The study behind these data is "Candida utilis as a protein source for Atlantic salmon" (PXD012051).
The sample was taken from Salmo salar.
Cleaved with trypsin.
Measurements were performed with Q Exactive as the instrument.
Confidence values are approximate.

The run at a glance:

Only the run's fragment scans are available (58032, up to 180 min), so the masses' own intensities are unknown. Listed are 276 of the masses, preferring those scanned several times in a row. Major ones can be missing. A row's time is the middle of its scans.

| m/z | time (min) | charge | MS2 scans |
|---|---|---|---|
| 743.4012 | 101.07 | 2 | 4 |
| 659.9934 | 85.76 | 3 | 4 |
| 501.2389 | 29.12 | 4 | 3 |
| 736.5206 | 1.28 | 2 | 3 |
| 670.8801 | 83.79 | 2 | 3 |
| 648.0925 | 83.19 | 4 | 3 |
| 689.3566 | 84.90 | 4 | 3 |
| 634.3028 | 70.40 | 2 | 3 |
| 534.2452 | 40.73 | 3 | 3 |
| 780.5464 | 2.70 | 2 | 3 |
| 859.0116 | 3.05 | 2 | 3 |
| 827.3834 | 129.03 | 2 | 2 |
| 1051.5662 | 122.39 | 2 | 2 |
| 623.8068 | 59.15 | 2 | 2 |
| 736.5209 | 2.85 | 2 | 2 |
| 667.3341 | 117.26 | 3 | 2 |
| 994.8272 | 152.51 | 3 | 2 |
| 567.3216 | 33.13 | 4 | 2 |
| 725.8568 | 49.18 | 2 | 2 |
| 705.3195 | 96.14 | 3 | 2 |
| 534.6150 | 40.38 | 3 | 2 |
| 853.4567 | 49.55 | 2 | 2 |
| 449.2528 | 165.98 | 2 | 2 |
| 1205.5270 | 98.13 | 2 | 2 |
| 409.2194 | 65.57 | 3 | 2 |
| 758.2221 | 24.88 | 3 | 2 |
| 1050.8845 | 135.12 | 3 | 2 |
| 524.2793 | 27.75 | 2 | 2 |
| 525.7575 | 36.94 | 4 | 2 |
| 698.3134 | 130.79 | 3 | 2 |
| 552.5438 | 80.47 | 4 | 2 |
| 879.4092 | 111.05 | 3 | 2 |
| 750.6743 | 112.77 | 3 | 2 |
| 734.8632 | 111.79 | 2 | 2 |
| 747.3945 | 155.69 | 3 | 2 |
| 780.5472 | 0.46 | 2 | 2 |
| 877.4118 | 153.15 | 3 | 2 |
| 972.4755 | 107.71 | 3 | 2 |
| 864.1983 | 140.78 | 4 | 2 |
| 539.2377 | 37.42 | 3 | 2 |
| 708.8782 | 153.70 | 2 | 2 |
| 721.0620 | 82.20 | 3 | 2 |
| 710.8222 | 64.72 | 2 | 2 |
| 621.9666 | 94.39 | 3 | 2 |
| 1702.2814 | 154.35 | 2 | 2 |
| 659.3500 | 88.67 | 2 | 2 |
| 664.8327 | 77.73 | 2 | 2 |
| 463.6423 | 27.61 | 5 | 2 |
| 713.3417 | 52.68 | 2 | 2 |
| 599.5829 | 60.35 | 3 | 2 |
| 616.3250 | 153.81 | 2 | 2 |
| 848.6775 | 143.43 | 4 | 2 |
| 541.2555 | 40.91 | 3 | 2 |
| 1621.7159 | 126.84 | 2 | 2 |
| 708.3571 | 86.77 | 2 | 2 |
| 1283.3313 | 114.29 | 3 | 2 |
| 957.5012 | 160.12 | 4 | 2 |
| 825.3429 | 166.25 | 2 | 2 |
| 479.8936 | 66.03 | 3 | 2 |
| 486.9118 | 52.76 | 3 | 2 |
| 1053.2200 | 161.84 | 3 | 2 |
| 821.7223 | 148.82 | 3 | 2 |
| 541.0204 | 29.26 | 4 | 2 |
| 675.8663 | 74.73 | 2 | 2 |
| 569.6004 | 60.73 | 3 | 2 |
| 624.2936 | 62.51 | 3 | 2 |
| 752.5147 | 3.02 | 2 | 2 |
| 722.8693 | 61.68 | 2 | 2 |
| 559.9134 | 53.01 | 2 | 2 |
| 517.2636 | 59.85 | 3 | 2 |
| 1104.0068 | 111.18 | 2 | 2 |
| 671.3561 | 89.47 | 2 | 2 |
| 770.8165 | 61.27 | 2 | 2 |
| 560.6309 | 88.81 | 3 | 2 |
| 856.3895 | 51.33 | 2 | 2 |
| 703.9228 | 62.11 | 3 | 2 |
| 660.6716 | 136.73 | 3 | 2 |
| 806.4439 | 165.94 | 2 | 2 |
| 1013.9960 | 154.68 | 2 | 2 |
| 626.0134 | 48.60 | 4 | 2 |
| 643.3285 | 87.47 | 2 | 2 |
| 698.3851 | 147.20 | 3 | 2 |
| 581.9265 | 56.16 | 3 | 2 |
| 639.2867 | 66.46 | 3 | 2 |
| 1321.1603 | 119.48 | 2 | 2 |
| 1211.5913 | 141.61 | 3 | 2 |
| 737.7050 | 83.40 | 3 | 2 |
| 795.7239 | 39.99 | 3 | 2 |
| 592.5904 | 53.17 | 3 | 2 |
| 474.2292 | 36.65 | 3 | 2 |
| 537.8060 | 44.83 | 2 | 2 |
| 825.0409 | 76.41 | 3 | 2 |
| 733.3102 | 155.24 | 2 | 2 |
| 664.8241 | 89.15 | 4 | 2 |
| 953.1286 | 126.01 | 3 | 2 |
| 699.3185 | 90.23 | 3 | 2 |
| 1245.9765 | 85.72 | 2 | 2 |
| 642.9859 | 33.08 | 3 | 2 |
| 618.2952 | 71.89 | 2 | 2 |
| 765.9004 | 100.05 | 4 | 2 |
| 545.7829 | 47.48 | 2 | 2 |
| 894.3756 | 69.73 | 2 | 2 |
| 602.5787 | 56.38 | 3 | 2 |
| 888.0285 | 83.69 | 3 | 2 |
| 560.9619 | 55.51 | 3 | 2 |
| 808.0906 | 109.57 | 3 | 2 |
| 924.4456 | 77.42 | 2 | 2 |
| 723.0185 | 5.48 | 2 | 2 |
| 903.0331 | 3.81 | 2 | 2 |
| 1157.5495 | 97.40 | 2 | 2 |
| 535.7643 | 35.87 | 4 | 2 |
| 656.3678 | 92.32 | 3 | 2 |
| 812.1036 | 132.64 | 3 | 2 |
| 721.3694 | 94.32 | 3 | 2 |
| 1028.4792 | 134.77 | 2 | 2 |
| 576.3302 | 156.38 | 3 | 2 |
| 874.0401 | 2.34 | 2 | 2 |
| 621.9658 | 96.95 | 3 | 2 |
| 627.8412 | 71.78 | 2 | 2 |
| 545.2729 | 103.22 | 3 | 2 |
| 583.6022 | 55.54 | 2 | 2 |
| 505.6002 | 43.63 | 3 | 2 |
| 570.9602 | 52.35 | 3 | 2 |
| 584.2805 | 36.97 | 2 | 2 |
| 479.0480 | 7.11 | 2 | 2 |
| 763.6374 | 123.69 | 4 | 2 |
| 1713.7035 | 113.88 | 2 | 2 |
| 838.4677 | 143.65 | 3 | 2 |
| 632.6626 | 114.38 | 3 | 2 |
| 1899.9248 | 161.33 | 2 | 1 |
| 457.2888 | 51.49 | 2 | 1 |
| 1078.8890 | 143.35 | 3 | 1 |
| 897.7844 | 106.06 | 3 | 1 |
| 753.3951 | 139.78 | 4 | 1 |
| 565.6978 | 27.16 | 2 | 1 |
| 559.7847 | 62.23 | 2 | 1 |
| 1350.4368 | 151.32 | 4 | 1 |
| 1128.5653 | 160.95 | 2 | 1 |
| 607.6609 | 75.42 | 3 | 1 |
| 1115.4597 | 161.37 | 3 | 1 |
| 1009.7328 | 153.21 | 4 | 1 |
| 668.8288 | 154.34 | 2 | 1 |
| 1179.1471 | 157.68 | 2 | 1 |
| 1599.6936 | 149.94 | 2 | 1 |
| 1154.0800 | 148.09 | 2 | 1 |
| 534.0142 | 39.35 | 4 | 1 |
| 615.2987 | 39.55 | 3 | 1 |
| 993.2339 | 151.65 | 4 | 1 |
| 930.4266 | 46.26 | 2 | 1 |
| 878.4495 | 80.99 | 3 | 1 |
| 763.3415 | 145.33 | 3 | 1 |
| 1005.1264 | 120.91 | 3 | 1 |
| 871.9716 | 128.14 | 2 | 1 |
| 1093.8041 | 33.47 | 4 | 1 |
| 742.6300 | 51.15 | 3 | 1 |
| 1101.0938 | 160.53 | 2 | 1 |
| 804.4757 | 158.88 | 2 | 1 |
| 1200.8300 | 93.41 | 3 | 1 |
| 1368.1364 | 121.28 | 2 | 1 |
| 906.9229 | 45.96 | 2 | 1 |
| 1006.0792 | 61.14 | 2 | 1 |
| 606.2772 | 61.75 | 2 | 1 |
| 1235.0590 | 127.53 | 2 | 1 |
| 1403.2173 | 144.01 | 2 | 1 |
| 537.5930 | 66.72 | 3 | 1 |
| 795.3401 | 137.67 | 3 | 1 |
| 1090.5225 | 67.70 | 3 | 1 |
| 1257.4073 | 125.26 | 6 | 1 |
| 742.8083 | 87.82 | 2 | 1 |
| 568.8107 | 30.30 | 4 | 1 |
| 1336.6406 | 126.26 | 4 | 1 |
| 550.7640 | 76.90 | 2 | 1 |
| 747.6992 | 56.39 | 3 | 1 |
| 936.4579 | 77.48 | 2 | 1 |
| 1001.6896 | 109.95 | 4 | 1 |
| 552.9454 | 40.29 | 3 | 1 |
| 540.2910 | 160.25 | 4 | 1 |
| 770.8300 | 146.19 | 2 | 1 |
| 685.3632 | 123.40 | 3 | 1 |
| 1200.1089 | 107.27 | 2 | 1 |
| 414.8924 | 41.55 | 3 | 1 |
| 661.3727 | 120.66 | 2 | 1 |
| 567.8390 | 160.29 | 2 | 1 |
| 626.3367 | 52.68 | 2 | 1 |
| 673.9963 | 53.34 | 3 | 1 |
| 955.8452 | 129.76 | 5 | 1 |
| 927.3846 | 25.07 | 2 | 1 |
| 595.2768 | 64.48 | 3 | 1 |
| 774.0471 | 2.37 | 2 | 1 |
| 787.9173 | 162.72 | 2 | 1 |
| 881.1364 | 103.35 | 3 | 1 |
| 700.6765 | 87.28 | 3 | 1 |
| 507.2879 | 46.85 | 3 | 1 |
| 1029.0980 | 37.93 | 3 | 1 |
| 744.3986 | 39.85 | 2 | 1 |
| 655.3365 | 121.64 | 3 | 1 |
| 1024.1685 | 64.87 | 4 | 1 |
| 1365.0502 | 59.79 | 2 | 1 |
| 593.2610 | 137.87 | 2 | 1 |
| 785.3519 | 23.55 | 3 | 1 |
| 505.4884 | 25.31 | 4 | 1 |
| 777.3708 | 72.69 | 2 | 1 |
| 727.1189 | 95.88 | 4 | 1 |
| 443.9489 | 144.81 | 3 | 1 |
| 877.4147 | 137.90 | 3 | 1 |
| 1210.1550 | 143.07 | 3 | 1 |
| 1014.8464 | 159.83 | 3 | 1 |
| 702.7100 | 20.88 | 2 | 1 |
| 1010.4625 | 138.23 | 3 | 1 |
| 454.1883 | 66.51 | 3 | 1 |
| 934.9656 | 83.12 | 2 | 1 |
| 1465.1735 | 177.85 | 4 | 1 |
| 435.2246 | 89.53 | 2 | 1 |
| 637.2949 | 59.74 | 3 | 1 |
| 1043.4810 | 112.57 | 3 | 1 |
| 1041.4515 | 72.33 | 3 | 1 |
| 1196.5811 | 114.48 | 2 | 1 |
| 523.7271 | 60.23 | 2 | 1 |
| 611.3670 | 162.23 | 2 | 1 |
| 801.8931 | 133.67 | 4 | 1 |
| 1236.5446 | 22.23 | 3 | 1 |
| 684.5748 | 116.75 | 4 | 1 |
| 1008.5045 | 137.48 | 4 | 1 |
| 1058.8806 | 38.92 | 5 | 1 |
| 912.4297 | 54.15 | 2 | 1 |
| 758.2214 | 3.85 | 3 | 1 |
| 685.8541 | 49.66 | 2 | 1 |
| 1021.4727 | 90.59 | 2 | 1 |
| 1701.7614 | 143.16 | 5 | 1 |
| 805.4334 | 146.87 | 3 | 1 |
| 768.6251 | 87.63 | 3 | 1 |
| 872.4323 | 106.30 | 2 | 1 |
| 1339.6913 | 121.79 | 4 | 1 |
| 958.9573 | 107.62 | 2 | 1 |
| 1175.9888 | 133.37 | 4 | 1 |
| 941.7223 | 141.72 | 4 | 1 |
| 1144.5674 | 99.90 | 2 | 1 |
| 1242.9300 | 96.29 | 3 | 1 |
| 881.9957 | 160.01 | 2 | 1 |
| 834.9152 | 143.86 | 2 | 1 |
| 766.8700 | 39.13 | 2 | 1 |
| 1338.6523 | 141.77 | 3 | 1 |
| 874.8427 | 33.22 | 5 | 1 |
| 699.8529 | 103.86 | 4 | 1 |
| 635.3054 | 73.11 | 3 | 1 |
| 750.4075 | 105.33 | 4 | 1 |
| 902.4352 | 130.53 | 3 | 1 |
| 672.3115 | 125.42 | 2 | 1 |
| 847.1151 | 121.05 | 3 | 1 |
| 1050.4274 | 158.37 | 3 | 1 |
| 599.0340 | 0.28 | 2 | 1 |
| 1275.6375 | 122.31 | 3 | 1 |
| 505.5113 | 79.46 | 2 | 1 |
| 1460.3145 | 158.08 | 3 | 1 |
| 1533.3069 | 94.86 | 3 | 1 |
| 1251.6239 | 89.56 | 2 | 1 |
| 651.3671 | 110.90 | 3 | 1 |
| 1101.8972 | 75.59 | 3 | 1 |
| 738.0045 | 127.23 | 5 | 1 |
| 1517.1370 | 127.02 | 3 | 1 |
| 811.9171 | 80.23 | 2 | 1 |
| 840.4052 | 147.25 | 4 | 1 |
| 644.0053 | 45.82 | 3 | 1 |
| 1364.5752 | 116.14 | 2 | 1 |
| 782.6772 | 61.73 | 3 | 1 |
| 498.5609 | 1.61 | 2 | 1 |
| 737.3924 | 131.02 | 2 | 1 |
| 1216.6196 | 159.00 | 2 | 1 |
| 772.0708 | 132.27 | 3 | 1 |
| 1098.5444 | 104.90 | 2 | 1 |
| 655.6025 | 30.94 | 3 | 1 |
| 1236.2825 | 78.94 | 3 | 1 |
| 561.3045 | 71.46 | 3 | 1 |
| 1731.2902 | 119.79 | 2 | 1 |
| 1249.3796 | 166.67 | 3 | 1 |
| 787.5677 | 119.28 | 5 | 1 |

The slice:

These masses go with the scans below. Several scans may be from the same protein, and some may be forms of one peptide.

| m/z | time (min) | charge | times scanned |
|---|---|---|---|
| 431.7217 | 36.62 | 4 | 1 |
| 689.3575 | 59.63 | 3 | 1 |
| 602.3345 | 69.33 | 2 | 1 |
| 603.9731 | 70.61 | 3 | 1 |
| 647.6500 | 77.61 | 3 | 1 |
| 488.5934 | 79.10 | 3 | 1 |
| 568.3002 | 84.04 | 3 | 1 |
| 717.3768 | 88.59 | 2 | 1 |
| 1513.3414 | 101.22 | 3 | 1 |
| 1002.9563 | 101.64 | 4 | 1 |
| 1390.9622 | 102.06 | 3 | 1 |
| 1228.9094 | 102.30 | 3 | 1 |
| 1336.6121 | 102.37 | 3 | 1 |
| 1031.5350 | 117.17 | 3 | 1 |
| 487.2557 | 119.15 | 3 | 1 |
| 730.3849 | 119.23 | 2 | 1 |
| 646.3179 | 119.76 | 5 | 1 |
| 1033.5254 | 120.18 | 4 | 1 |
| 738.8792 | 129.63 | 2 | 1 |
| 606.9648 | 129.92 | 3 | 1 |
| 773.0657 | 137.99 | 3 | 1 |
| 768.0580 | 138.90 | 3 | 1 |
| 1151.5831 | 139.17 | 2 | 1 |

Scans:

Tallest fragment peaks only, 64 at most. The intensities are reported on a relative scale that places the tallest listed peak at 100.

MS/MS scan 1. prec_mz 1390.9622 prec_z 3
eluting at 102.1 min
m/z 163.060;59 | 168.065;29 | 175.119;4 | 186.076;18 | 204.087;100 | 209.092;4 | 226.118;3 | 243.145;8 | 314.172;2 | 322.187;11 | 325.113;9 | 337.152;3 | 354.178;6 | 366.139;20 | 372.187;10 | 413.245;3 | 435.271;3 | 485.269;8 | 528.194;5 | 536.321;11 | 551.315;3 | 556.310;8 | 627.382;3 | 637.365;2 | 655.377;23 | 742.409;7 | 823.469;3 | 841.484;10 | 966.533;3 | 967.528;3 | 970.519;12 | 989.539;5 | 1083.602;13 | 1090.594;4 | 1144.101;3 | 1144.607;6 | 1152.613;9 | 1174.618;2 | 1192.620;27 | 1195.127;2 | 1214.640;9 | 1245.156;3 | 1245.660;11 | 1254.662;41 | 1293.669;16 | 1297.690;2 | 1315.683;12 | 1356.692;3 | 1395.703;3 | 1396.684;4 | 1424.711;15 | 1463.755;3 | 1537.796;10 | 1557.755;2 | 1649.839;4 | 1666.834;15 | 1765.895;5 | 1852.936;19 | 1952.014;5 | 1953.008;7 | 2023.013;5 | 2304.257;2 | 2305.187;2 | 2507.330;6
What each peak is: 168.065 ox HexNAc-2H2O, 175.119 y1, 186.076 ox HexNAc-H2O, 204.087 ox HexNAc, 226.118 b2-NH3, 243.145 b2, 314.172 int. EIA, 322.187 y2, 354.178 b3-H2O, 366.139 ox HexHexNAc, 372.187 b3, 435.271 y3, 485.269 b4, 528.194 ox Hex2HexNAc, 536.321 y4, 556.310 b5, 627.382 a6, 637.365 b6-H2O, 655.377 b6, 742.409 b7, 823.469 b8-H2O, 841.484 b8, 970.519 b9, 989.539 y8, 1083.602 b10, 1090.594 y9, 1152.613 Y0++, 1214.640 b11, 1297.690 b12-H2O, 1315.683 b12, 1395.703 b13-NH3, 1463.755 y12, 1649.839 y14, 1852.936 b17-NH3, 2507.330 Y1
Proposed sequence: NKEIAVSVEIMTPEN[Glycan:HexNAc2Hex9]ITIFR with an M+2 precursor (probable, 90%)
Source protein: Complement C3 (LOC106595495, A0A1S3QRL5)

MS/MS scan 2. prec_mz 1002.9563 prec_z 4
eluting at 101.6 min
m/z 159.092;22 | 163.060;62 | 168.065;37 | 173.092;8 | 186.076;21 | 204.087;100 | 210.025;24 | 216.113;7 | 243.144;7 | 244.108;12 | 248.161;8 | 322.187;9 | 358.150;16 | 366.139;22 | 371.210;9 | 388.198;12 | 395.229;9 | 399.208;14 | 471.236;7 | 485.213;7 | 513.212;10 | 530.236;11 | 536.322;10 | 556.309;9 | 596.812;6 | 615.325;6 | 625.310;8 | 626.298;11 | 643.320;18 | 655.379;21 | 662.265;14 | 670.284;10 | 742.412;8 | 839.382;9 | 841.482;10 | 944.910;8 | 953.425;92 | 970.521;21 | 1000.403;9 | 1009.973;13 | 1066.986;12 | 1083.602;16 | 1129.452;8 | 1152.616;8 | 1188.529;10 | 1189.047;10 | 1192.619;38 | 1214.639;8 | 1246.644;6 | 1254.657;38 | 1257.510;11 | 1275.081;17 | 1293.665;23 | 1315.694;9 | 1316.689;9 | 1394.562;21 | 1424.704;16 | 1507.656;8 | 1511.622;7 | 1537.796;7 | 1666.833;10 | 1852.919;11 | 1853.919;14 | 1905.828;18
What each peak is: none
Proposed sequence: unassigned

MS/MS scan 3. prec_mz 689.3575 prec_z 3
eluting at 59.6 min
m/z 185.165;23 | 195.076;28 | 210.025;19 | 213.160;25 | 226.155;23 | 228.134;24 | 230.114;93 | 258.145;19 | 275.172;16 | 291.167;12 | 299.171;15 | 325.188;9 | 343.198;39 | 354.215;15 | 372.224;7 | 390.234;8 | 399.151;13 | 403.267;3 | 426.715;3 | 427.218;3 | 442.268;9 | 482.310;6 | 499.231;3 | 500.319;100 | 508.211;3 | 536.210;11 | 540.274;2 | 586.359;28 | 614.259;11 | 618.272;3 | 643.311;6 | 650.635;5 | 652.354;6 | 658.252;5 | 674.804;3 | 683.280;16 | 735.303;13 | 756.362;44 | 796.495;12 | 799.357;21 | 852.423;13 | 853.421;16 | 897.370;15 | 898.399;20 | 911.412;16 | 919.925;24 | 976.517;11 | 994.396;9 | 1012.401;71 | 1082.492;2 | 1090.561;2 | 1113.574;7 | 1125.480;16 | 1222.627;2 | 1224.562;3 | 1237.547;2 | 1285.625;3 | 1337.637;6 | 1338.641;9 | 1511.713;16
What each peak is: 185.165 int. LV-CO, 213.160 int. LV, 226.155 int. PK, 230.114 b2, 258.145 y2-NH3, 275.172 y2, 299.171 y5-H2O++, 325.188 b3-H2O, 343.198 b3, 354.215 int. PKQ, 399.151 int. PEGD, 403.267 y3, 442.268 b4, 482.310 y4-H2O, 499.231 int. DHFV, 500.319 y4, 536.210 int. PEGDH, 643.311 y11++, 683.280 int. PEGDHF, 756.362 y13++, 976.517 y8, 1090.561 b10, 1113.574 y9, 1285.625 y11, 1511.713 y13
Proposed sequence: TQLVIPEGDHFVDDPKQK (secure, 99%)
Source protein: Complement C3 (LOC106595495, A0A1S3QRL5)

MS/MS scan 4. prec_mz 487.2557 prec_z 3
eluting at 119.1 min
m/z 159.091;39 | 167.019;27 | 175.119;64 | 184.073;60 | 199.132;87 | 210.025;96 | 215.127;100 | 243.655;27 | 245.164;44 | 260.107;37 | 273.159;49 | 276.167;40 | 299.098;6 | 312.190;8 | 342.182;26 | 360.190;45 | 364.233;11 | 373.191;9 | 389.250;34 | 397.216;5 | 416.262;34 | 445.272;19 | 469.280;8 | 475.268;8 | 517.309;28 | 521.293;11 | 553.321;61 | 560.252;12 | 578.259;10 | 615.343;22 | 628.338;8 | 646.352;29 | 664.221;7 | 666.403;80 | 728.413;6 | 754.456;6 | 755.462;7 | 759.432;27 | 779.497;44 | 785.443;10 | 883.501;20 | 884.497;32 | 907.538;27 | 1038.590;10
What each peak is: 175.119 y1, 243.655 y4++, 245.164 a2, 273.159 b2, 276.167 y2, 312.190 int. PLT, 342.182 b3-H2O, 360.190 b3, 389.250 y3, 469.280 y4-NH3, 560.252 b5-H2O, 578.259 b5, 615.343 y5, 785.443 y7
Proposed sequence: [Delta:H(2)C(2)]-VFSMSPGLEPLTR (probable, 90%)
Source protein: Complement C3 (LOC106595495, A0A1S3QRL5)

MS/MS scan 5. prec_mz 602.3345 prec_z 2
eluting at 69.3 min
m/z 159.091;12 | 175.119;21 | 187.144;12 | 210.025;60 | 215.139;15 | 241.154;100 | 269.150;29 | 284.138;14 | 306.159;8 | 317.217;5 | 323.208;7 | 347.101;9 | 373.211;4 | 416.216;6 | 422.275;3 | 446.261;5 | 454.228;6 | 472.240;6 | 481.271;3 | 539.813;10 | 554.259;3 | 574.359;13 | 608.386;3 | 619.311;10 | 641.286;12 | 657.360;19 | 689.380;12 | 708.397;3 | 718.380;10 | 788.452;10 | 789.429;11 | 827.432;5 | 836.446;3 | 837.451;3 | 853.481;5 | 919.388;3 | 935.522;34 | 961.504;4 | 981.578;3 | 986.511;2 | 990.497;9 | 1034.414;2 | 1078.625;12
What each peak is: 241.154 a2, 269.150 b2, 317.217 y3, 416.216 b3, 446.261 y4, 472.240 int. VDKE, 574.359 y5, 689.380 y6, 788.452 y7, 935.522 y8, 986.511 b8
Proposed sequence: [Delta:H(2)C(2)]-EIFVDKEVAK (probable, 85%)
Source protein: Complement C3 (LOC106595495, A0A1S3QRL5)

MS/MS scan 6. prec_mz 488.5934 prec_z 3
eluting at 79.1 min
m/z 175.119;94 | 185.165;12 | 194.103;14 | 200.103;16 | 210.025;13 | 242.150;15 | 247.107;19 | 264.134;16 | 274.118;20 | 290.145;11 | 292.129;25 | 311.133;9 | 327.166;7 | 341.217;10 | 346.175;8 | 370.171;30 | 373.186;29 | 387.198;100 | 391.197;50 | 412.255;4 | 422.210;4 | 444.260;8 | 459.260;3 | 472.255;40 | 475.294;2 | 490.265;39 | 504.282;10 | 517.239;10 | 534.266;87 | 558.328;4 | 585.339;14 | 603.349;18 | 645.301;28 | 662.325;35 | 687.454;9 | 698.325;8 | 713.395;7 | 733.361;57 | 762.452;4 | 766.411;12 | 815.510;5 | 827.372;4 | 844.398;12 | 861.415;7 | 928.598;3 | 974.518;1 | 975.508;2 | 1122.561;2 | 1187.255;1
What each peak is: 175.119 y1, 194.103 y3++, 200.103 int. QA, 242.150 int. LQ, 264.134 a2, 274.118 b2-H2O, 290.145 y2, 292.129 b2, 341.217 int. VLQ, 370.171 y3-NH3, 373.186 b3-H2O, 387.198 y3, 391.197 b3, 412.255 int. VLQA, 422.210 y7-H2O++, 472.255 b4-H2O, 475.294 int. YVVL, 490.265 b4, 517.239 y4-NH3, 534.266 y4, 585.339 b5-H2O, 603.349 b5, 645.301 y5-NH3, 662.325 y5, 713.395 b6-H2O, 733.361 y6, 844.398 y7-NH3, 861.415 y7
Proposed sequence: QYVVLQAQFPDR (secure, 99%)
Source protein: Complement C3 (LOC106595495, A0A1S3QRL5)

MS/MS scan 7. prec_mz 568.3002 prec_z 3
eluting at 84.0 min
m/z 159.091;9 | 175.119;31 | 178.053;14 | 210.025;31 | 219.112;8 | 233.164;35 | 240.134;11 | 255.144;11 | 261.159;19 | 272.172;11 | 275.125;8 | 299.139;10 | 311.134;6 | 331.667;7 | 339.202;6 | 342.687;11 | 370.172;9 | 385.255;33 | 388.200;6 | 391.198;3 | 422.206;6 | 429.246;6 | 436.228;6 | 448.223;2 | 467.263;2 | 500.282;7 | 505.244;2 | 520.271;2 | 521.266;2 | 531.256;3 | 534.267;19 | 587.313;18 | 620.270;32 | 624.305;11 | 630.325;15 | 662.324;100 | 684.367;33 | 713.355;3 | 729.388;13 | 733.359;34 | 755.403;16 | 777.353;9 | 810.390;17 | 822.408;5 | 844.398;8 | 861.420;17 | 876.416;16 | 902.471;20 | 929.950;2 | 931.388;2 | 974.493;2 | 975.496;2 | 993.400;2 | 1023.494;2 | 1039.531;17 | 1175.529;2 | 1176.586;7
Against scan 6, this peptide measures about 239.12 Da heavier. Shared peaks include scan 6's y1, y4, y5, y6 and y7. Moved by the same mass: that scan's b2 to 531.256 (b4 here), b3 to 630.325 (b5 here), b4 to 729.388 (b6 here).
What each peak is: 175.119 y1, 240.134 b2, 331.667 y5++, 370.172 y3-NH3, 391.198 int. QYV, 422.206 y7-H2O++, 531.256 b4, 534.267 y4, 630.325 b5, 662.324 y5, 729.388 b6, 733.359 y6, 844.398 y7-NH3, 861.420 y7, 974.493 y8, 975.496 y8 13C
Proposed sequence: [Gln->pyro-Glu]-QKQYVVLQAQFPDR (secure, 98%)
Source protein: Complement C3 (LOC106595495, A0A1S3QRL5)
Likely co-fragmented peptide: LFVDPENFR, 2+, precursor 568.79. Ions: 261.159 b2, 436.228 y3, 777.353 y6, 876.416 y7, 1023.494 y8

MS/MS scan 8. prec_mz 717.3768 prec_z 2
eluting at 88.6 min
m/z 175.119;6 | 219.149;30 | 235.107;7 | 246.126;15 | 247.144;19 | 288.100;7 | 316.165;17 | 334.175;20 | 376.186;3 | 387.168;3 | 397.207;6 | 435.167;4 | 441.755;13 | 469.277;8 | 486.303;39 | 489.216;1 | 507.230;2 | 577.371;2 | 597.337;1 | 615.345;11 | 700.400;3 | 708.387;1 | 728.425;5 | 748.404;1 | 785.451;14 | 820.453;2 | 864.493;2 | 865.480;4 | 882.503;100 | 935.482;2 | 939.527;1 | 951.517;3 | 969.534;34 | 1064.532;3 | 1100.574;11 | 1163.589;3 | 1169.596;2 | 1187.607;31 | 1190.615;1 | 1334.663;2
Relative to scan 4, the neutral mass is about 26.01 Da lighter. The peaks in common include scan 4's y1, y5 and y7. Shifted by that mass: scan 4's b3 to 334.175.
What each peak is: 175.119 y1, 219.149 a2, 235.107 int. FS, 247.144 b2, 316.165 b3-H2O, 334.175 b3, 397.207 int. PGLE, 441.755 y8++, 469.277 y4-NH3, 486.303 y4, 597.337 y5-H2O, 615.345 y5, 728.425 y6, 785.451 y7, 864.493 y8-H2O, 865.480 y8-NH3, 882.503 y8, 951.517 y9-H2O, 969.534 y9, 1100.574 y10, 1169.596 y11-H2O, 1187.607 y11, 1334.663 y12
Proposed sequence: VFSMSPGLEPLTR (secure, 99%)
Source protein: Complement C3 (LOC106595495, A0A1S3QRL5)

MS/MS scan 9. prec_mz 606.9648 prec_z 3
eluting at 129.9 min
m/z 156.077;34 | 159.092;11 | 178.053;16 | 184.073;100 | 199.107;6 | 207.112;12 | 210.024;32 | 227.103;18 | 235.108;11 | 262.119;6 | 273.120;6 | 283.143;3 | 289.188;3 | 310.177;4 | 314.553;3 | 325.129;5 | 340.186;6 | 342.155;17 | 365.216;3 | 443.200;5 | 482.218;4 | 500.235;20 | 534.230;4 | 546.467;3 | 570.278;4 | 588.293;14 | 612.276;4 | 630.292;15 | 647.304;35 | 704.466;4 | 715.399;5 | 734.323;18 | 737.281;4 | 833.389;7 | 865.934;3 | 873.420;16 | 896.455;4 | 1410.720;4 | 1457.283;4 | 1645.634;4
What each peak is: 156.077 y1, 159.092 imm W, 199.107 int. PE-CO, 207.112 int. SF-CO, 227.103 int. PE, 235.108 int. SF, 262.119 int. FN, 273.120 b3, 340.186 int. LPE, 342.155 y2, 443.200 y3, 482.218 y4-H2O, 500.235 y4, 534.230 b5, 630.292 b6-NH3, 647.304 b6, 734.323 y6, 833.389 y7, 873.420 b8
Proposed sequence: SGQFNLPEIVSFGTWH (secure, 99%)
Source protein: Complement C3 (LOC106595495, A0A1S3QRL5)

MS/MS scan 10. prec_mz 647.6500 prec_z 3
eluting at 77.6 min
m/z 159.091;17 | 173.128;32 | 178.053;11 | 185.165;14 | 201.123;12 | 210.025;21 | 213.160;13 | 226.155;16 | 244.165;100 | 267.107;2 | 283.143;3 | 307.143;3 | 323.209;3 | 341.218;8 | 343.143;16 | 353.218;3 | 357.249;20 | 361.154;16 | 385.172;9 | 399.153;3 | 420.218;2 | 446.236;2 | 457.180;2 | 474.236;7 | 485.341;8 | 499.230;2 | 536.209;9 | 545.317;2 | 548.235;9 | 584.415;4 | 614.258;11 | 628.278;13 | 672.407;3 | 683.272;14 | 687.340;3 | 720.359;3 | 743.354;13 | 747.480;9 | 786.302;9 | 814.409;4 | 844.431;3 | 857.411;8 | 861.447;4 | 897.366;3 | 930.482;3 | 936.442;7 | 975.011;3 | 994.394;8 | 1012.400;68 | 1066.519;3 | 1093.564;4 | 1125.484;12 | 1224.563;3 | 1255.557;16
What each peak is: 226.155 y2-H2O, 244.165 y2, 341.218 int. QLV, 343.143 b3-H2O, 361.154 b3, 399.153 int. PEGD, 457.180 int. GDHF, 474.236 b4, 499.230 int. DHFV, 536.209 int. PEGDH, 628.278 y11++, 720.359 y6, 857.411 y7, 1066.519 b10-H2O, 1255.557 y11
Proposed sequence: MTQLVIPEGDHFVDDPK (probable, 90%)
Source protein: Complement C3 (LOC106595495, A0A1S3QRL5)

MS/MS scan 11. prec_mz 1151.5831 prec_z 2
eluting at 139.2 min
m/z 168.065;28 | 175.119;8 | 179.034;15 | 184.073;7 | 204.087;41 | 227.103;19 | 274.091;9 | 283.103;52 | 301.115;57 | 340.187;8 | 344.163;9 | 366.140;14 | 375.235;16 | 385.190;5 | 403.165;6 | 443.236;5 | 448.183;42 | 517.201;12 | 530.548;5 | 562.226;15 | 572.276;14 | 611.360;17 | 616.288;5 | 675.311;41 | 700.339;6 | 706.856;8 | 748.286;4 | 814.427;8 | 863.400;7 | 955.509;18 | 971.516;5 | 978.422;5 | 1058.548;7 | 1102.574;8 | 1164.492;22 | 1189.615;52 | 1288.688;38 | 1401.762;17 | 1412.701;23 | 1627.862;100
What each peak is: 175.119 y1, 227.103 int. PE, 283.103 b3-H2O, 301.115 b3, 340.187 int. LPE, 375.235 y3, 448.183 b4, 562.226 b5, 611.360 y5, 675.311 b6, 814.427 y14++, 955.509 y8, 1102.574 y9, 1189.615 y10, 1288.688 y11, 1401.762 y12, 1627.862 y14
Proposed sequence: [Formyl]-SGQFNLPEIVSFGTWHVVTR (favoured, 80%); alternatively S[Formyl]GQFNLPEIVSFGTWHVVTR (outside chance, 5%)
Source protein: Complement C3 (LOC106595495, A0A1S3QRL5)

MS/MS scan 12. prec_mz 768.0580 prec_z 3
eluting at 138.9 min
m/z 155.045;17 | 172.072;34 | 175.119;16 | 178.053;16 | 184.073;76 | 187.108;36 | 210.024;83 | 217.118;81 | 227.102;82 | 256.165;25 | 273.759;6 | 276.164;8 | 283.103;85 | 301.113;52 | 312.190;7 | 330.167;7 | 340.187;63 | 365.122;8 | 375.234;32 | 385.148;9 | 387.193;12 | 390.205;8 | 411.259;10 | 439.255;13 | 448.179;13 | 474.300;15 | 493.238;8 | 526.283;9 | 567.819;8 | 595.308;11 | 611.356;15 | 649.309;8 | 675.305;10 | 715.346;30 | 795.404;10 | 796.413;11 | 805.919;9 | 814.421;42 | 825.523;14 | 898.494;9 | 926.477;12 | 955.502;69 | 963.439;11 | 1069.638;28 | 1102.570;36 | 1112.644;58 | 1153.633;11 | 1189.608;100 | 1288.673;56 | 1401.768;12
What each peak is: 155.045 b2-H2O, 175.119 y1, 187.108 int. VS, 227.102 int. PE, 276.164 y2, 283.103 b3-H2O, 301.113 b3, 340.187 int. LPE, 375.234 y3, 439.255 int. PEIV, 448.179 b4, 474.300 y4, 526.283 int. PEIVS, 595.308 y10++, 611.356 y5, 675.305 b6, 805.919 y14-NH3++, 814.421 y14++, 898.494 y7, 955.502 y8, 1102.570 y9, 1189.608 y10, 1288.673 y11, 1401.768 y12
Proposed sequence: [Formyl]-SGQFNLPEIVSFGTWHVVTR (probable, 85%); alternatively S[Formyl]GQFNLPEIVSFGTWHVVTR (outside chance, 5%)
Source protein: Complement C3 (LOC106595495, A0A1S3QRL5)

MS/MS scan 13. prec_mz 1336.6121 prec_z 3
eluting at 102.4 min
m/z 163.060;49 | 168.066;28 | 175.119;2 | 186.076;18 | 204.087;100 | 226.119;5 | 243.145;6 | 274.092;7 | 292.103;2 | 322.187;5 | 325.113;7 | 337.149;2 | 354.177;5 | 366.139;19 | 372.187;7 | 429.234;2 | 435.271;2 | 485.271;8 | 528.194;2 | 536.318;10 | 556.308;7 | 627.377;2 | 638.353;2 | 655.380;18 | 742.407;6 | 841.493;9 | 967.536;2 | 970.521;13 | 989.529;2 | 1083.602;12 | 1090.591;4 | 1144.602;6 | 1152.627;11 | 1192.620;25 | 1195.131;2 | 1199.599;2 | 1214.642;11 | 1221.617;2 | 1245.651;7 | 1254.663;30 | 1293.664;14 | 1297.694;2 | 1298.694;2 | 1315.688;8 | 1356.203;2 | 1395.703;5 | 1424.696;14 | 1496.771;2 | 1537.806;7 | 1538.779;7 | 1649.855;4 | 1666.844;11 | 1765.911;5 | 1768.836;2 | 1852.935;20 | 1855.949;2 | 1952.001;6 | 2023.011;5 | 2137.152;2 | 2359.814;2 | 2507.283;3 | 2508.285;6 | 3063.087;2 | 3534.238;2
What each peak is: none
Proposed sequence: no confident match

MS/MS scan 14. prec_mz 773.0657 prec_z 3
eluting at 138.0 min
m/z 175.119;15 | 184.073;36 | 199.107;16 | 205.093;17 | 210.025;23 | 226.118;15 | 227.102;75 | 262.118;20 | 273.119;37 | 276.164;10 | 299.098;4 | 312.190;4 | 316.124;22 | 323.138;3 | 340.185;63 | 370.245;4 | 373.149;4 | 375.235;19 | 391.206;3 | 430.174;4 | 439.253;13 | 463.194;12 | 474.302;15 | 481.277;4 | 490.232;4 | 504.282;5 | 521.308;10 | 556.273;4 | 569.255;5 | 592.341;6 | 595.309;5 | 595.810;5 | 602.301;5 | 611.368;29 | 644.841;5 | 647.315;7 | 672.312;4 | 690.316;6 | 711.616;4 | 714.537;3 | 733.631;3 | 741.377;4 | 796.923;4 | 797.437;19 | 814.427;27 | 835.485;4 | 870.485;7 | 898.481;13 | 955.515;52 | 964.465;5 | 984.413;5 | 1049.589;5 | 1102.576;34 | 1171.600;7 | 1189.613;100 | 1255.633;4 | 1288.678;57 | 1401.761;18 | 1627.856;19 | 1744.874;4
Against scan 12, the neutral mass is about 15.02 Da heavier. Shared peaks include scan 12's y7, y8, y9, y10, y10++, y11, y12 and y14++. Moved by the same mass: scan 12's b4 to 463.194, b6 to 690.316.
What each peak is: 175.119 y1, 199.107 int. PE-CO, 227.102 int. PE, 262.118 int. FN, 276.164 y2, 299.098 b3-NH3, 316.124 b3, 340.185 int. LPE, 375.235 y3, 439.253 int. PEIV, 463.194 b4, 474.302 y4, 595.309 y10++, 595.810 y10++ 13C, 611.368 y5, 644.841 y11++, 672.312 b6-H2O, 690.316 b6, 797.437 y6, 814.427 y14++, 898.481 y7, 955.515 y8, 1102.576 y9, 1171.600 y10-H2O, 1189.613 y10, 1288.678 y11, 1401.761 y12, 1627.856 y14
Proposed sequence: [Carbamyl]-SGQFNLPEIVSFGTWHVVTR (favoured, 80%)
Source protein: Complement C3 (LOC106595495, A0A1S3QRL5), if the peptide is right

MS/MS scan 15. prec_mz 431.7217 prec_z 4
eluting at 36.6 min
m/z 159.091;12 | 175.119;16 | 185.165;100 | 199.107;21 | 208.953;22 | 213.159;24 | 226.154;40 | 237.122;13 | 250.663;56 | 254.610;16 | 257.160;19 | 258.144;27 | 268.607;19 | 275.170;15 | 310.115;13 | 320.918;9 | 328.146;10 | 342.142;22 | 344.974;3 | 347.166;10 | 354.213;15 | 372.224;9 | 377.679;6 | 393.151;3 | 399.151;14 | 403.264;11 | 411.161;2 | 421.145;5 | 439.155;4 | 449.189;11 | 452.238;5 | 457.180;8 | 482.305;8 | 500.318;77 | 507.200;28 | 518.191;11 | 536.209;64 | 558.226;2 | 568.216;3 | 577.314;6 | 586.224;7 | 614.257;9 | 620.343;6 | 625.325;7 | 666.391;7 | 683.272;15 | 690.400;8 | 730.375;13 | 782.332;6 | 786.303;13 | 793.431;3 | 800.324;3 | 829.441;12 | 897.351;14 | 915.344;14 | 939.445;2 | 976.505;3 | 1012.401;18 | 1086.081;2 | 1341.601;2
Relative to scan 3, the neutral mass is about 342.19 Da lighter. Shared peaks include that scan's y2, y3, y4 and y8.
What each peak is: 185.165 a2, 213.159 b2, 250.663 y4++, 257.160 y2-H2O, 258.144 y2-NH3, 275.170 y2, 310.115 int. GDH, 354.213 int. PKQ, 399.151 int. PEGD, 403.264 y3, 439.155 int. EGDH, 457.180 int. GDHF, 482.305 y4-H2O, 500.318 y4, 536.209 int. PEGDH, 683.272 int. PEGDHF, 730.375 y6, 829.441 y7, 976.505 y8
Proposed sequence: VIPEGDHFVDDPKQK (secure, 99%)
Source protein: Complement C3 (LOC106595495, A0A1S3QRL5)

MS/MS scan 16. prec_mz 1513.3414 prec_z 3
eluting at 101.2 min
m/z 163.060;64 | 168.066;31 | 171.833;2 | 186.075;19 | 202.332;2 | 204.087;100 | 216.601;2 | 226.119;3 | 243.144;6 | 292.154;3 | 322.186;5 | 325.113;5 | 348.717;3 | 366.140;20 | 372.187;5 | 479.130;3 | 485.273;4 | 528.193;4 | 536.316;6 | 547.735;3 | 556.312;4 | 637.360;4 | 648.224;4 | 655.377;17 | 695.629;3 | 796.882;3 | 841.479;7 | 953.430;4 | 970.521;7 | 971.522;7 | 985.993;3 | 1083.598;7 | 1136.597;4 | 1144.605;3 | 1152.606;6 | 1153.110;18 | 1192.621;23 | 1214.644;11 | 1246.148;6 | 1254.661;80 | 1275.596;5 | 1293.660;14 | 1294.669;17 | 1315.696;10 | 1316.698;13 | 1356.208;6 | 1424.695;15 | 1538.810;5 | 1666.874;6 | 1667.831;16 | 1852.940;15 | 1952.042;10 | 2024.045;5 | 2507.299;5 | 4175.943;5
What each peak is: 168.066 ox HexNAc-2H2O, 186.075 ox HexNAc-H2O, 204.087 ox HexNAc, 226.119 b2-NH3, 243.144 b2, 322.186 y2, 366.140 ox HexHexNAc, 372.187 b3, 485.273 b4, 528.193 ox Hex2HexNAc, 536.316 y4, 556.312 b5, 637.360 b6-H2O, 655.377 b6, 841.479 b8, 970.521 b9, 971.522 y8-H2O, 1083.598 b10, 1152.606 Y0++, 1214.644 b11, 1315.696 b12, 1316.698 y11-H2O, 1852.940 b17-NH3, 2507.299 Y1
Proposed sequence: NKEIAVSVEIMTPENITIFR, glycosylated (about 2232 Da of glycan, composition uncertain), taking the precursor as the M+2 isotope peak (probable, 90%)
Source protein: Complement C3 (LOC106595495, A0A1S3QRL5)

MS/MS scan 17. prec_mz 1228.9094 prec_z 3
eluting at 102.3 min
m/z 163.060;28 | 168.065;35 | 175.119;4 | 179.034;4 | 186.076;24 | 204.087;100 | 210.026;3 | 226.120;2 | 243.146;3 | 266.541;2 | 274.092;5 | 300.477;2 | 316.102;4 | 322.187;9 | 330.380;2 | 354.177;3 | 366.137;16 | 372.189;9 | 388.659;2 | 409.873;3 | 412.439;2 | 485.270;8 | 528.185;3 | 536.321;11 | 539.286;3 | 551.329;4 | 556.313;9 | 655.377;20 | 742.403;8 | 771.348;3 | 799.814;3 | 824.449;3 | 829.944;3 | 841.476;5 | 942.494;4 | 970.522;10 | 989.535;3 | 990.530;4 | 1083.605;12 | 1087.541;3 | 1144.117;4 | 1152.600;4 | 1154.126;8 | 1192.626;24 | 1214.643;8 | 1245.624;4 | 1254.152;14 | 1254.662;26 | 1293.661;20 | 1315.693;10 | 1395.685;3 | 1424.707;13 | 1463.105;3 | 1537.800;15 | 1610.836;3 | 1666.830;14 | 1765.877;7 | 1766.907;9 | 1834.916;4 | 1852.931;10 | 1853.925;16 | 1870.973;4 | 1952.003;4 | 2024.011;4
What each peak is: none
Proposed sequence: unidentified

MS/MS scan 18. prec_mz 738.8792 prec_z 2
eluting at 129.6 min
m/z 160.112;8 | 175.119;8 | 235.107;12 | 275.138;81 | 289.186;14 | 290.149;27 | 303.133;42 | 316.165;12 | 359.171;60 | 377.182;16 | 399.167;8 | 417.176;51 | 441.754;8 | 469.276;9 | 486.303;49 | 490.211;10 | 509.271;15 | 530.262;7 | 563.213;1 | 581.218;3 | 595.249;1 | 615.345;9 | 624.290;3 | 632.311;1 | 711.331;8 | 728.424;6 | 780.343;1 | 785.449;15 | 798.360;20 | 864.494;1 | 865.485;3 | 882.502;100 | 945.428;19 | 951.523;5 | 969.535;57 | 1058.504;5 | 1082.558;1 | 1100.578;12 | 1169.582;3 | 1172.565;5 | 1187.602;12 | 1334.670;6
Compared with scan 8, the neutral mass is about 43.00 Da heavier. Shared peaks include scan 8's y6, y7, y8, y8++, y9, y10, y11 and y12. Shifted by that mass: that scan's b2 to 290.149, b3 to 377.182.
What each peak is: 175.119 y1, 235.107 int. FS, 290.149 b2, 359.171 b3-H2O, 377.182 b3, 441.754 y8++, 469.276 y4-NH3, 486.303 y4, 490.211 b4-H2O, 595.249 b5, 615.345 y5, 728.424 y6, 785.449 y7, 864.494 y8-H2O, 882.502 y8, 951.523 y9-H2O, 969.535 y9, 1082.558 y10-H2O, 1100.578 y10, 1187.602 y11, 1334.670 y12
Proposed sequence: [Carbamyl]-VFSMSPGLEPLTR (probable, 85%)
Source protein: Complement C3 (LOC106595495, A0A1S3QRL5)

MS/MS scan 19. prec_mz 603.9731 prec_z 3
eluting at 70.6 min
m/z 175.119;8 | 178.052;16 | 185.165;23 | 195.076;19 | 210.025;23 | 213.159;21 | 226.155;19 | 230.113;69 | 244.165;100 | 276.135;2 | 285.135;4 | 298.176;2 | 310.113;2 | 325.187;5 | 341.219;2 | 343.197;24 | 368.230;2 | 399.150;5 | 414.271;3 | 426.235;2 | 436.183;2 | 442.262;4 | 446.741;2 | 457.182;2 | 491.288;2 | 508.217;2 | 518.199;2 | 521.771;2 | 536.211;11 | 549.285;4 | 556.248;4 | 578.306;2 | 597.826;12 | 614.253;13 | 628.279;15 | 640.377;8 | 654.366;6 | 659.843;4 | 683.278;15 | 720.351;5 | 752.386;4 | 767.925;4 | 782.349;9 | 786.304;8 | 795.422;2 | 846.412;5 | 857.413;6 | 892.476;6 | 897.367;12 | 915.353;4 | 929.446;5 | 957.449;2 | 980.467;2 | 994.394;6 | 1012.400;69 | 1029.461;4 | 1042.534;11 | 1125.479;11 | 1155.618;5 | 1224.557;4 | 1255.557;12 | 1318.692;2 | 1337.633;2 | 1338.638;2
Compared with scan 10, the neutral mass is about 131.03 Da lighter. Shared peaks include that scan's y2, y6, y7, y11 and y11++. Moved by the same mass: that scan's b4 to 343.197 (b3 here).
What each peak is: 226.155 y2-H2O, 230.113 b2, 244.165 y2, 310.113 int. GDH, 325.187 b3-H2O, 341.219 int. QLV, 343.197 b3, 399.150 int. PEGD, 414.271 a4, 442.262 b4, 457.182 int. GDHF, 536.211 int. PEGDH, 628.279 y11++, 659.843 b12-H2O++, 683.278 int. PEGDHF, 720.351 y6, 846.412 y15-NH3++, 857.413 y7, 1029.461 y9, 1255.557 y11
Proposed sequence: TQLVIPEGDHFVDDPK (secure, 99%)
Source protein: Complement C3 (LOC106595495, A0A1S3QRL5)

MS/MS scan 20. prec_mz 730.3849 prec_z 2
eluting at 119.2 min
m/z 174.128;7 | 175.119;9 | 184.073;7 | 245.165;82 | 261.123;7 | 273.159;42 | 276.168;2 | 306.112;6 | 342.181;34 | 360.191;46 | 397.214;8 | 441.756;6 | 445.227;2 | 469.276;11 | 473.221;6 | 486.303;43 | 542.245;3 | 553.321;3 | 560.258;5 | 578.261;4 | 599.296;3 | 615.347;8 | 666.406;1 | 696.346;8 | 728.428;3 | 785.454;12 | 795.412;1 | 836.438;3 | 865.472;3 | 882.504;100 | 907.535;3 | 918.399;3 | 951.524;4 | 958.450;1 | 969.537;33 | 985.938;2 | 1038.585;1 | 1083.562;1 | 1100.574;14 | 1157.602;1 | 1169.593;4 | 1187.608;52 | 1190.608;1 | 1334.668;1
Same neutral mass as scan 4, at another charge and at about the same time. Recurring here: that scan's b2, b3, b5, y1, y2, y5 and y7.
What each peak is: 175.119 y1, 245.165 a2, 273.159 b2, 276.168 y2, 306.112 int. SMS, 342.181 b3-H2O, 360.191 b3, 441.756 y8++, 469.276 y4-NH3, 473.221 b4-H2O, 486.303 y4, 560.258 b5-H2O, 578.261 b5, 615.347 y5, 728.428 y6, 785.454 y7, 865.472 y8-NH3, 882.504 y8, 951.524 y9-H2O, 969.537 y9, 1100.574 y10, 1169.593 y11-H2O, 1187.608 y11, 1334.668 y12
Proposed sequence: [Delta:H(2)C(2)]-VFSMSPGLEPLTR (probable, 85%)
Source protein: Complement C3 (LOC106595495, A0A1S3QRL5)

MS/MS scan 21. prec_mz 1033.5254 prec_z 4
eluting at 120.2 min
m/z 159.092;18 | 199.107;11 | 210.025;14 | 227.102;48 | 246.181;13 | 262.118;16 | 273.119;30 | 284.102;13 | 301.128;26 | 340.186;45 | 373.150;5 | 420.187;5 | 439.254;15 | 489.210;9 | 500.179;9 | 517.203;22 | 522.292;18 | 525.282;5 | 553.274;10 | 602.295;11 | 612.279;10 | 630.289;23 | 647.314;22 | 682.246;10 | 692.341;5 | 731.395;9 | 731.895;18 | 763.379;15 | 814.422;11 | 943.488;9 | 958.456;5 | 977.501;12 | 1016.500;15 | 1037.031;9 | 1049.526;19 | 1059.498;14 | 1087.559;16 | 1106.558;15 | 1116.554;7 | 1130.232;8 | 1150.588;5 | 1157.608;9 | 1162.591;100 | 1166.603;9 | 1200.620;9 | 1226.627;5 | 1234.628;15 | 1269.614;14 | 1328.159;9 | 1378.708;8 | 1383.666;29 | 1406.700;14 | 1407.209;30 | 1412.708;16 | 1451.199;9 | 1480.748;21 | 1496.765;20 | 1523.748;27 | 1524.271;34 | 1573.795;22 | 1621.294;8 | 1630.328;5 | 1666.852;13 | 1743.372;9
What each peak is: 159.092 imm W, 246.181 y2, 273.119 b3, 340.186 int. LPE, 420.187 b4, 439.254 int. PEIV, 517.203 b5-NH3, 522.292 y4, 630.289 b6-NH3, 647.314 b6, 958.456 y8, 1016.500 y17++, 1059.498 y9, 1116.554 y19++, 1234.628 y21++, 1406.700 y24++, 1407.209 y24++ 13C, 1412.708 y12, 1523.748 y26++
Proposed sequence: SGQFNLPEIVSFGTWHVVTRFQSTPQKTFSSDFEVK (probable, 90%)
Source protein: Complement C3 (LOC106595495, A0A1S3QRL5)

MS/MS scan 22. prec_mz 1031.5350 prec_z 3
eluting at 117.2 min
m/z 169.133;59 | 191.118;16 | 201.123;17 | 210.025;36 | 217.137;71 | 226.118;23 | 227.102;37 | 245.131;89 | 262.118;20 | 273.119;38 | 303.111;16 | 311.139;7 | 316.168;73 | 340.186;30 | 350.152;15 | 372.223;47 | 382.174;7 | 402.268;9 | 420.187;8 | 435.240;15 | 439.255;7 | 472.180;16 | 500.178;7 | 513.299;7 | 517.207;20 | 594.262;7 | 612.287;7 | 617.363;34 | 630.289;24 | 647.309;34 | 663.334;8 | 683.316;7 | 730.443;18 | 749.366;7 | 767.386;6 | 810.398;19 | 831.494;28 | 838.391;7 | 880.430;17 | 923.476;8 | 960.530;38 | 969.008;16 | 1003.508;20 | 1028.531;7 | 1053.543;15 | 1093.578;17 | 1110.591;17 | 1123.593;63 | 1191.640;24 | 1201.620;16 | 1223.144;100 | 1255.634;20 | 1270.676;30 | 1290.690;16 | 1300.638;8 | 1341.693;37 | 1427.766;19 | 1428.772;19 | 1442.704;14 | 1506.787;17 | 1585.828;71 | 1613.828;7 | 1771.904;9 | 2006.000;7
What each peak is: 273.119 b3, 372.223 y3, 420.187 b4, 517.207 b5-NH3, 630.289 b6-NH3, 647.309 b6, 1003.508 y17++, 1191.640 y10, 1270.676 y22-NH3++, 1290.690 y11, 1300.638 b23-H2O++, 1427.766 y12, 1428.772 y12 13C, 1613.828 y13, 1771.904 y15, 2006.000 y17
Proposed sequence: SGQFNLPEIVSFGTWHVVTRFQSTPQK with an M+2 precursor (probable, 90%)
Source protein: Complement C3 (LOC106595495, A0A1S3QRL5)

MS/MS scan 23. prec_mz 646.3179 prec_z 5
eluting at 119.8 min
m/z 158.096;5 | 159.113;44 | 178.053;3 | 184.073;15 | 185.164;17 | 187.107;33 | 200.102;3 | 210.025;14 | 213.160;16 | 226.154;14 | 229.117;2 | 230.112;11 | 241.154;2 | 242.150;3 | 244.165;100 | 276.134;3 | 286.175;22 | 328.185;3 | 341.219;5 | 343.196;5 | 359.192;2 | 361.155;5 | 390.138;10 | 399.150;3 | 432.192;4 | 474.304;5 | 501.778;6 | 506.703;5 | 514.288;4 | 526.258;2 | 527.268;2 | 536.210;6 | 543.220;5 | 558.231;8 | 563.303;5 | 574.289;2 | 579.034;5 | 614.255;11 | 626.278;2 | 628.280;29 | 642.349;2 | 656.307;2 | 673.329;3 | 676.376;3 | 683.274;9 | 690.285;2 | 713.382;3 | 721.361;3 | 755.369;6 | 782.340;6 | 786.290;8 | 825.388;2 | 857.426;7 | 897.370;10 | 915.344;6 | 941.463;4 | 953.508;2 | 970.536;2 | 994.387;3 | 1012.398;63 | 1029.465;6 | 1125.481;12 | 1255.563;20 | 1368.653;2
Compared with scan 10, the neutral mass is about 1286.62 Da heavier. The peaks in common include scan 10's y2, y7, y11 and y11++.
What each peak is: 159.113 a2, 185.164 int. VL-CO, 187.107 b2, 200.102 int. QA, 213.160 int. VL, 226.154 y2-H2O, 229.117 int. LD, 230.112 int. TQ, 242.150 int. QL, 244.165 y2, 276.134 int. FQ, 286.175 b3, 328.185 int. VLD, 341.219 int. QLV, 343.196 int. TQL, 359.192 y3, 361.155 int. MTQ, 399.150 int. PEGD, 432.192 int. QAMT, 514.288 b5, 536.210 int. PEGDH, 628.280 y11++, 642.349 b6, 683.274 int. PEGDHF, 713.382 b7, 857.426 y7, 941.463 b9, 1029.465 y9, 1255.563 y11, 1368.653 y12
Proposed sequence: SVVLDQANNFQAMTQLVIPEGDHFVDDPK (probable, 90%)
Source protein: Complement C3 (LOC106595495, A0A1S3QRL5)

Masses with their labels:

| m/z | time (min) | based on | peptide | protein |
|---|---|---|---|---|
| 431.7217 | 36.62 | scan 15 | VIPEGDHFVDDPKQK | Complement C3 (A0A1S3QRL5) |
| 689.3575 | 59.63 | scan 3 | TQLVIPEGDHFVDDPKQK | Complement C3 (A0A1S3QRL5) |
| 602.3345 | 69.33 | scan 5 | [Delta:H(2)C(2)]-EIFVDKEVAK | Complement C3 (A0A1S3QRL5) |
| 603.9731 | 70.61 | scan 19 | TQLVIPEGDHFVDDPK | Complement C3 (A0A1S3QRL5) |
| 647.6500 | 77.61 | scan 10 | MTQLVIPEGDHFVDDPK | Complement C3 (A0A1S3QRL5) |
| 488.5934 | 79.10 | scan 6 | QYVVLQAQFPDR | Complement C3 (A0A1S3QRL5) |
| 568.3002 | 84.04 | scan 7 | [Gln->pyro-Glu]-QKQYVVLQAQFPDR | Complement C3 (A0A1S3QRL5) |
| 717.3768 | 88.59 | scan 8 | VFSMSPGLEPLTR | Complement C3 (A0A1S3QRL5) |
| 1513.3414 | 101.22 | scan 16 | NKEIAVSVEIMTPENITIFR carrying about 2232 Da of N-glycan of unsettled composition, taking the precursor as the M+2 isotope peak | Complement C3 (A0A1S3QRL5) |
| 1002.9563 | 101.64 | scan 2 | no label | - |
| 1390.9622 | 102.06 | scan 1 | NKEIAVSVEIMTPEN[Glycan:HexNAc2Hex9]ITIFR with an M+2 precursor | Complement C3 (A0A1S3QRL5) |
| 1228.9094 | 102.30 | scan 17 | no label | - |
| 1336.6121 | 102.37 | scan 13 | no label | - |
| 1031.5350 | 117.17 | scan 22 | SGQFNLPEIVSFGTWHVVTRFQSTPQK with an M+2 precursor | Complement C3 (A0A1S3QRL5) |
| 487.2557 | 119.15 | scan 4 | [Delta:H(2)C(2)]-VFSMSPGLEPLTR | Complement C3 (A0A1S3QRL5) |
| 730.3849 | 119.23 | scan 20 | [Delta:H(2)C(2)]-VFSMSPGLEPLTR | Complement C3 (A0A1S3QRL5) |
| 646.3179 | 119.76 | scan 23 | SVVLDQANNFQAMTQLVIPEGDHFVDDPK | Complement C3 (A0A1S3QRL5) |
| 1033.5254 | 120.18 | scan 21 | SGQFNLPEIVSFGTWHVVTRFQSTPQKTFSSDFEVK | Complement C3 (A0A1S3QRL5) |
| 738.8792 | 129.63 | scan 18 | [Carbamyl]-VFSMSPGLEPLTR | Complement C3 (A0A1S3QRL5) |
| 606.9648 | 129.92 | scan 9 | SGQFNLPEIVSFGTWH | Complement C3 (A0A1S3QRL5) |
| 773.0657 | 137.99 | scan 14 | [Carbamyl]-SGQFNLPEIVSFGTWHVVTR (uncertain) | Complement C3 (A0A1S3QRL5), if the peptide is right |
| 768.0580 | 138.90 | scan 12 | [Formyl]-SGQFNLPEIVSFGTWHVVTR (site uncertain) | Complement C3 (A0A1S3QRL5) |
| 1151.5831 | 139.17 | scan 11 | [Formyl]-SGQFNLPEIVSFGTWHVVTR (site uncertain) | Complement C3 (A0A1S3QRL5) |

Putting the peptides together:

- Scans 1, 3, 4, 5, 6, 7, 8, 9, 10, 11, 12, 15, 16, 18, 19, 20, 21, 22 and 23: 14 peptides of Complement C3 (LOC106595495, A0A1S3QRL5). These scans cover residues 76-118, 152-194 and 205-240 of its 1664 residues. Scan 14 may belong here too.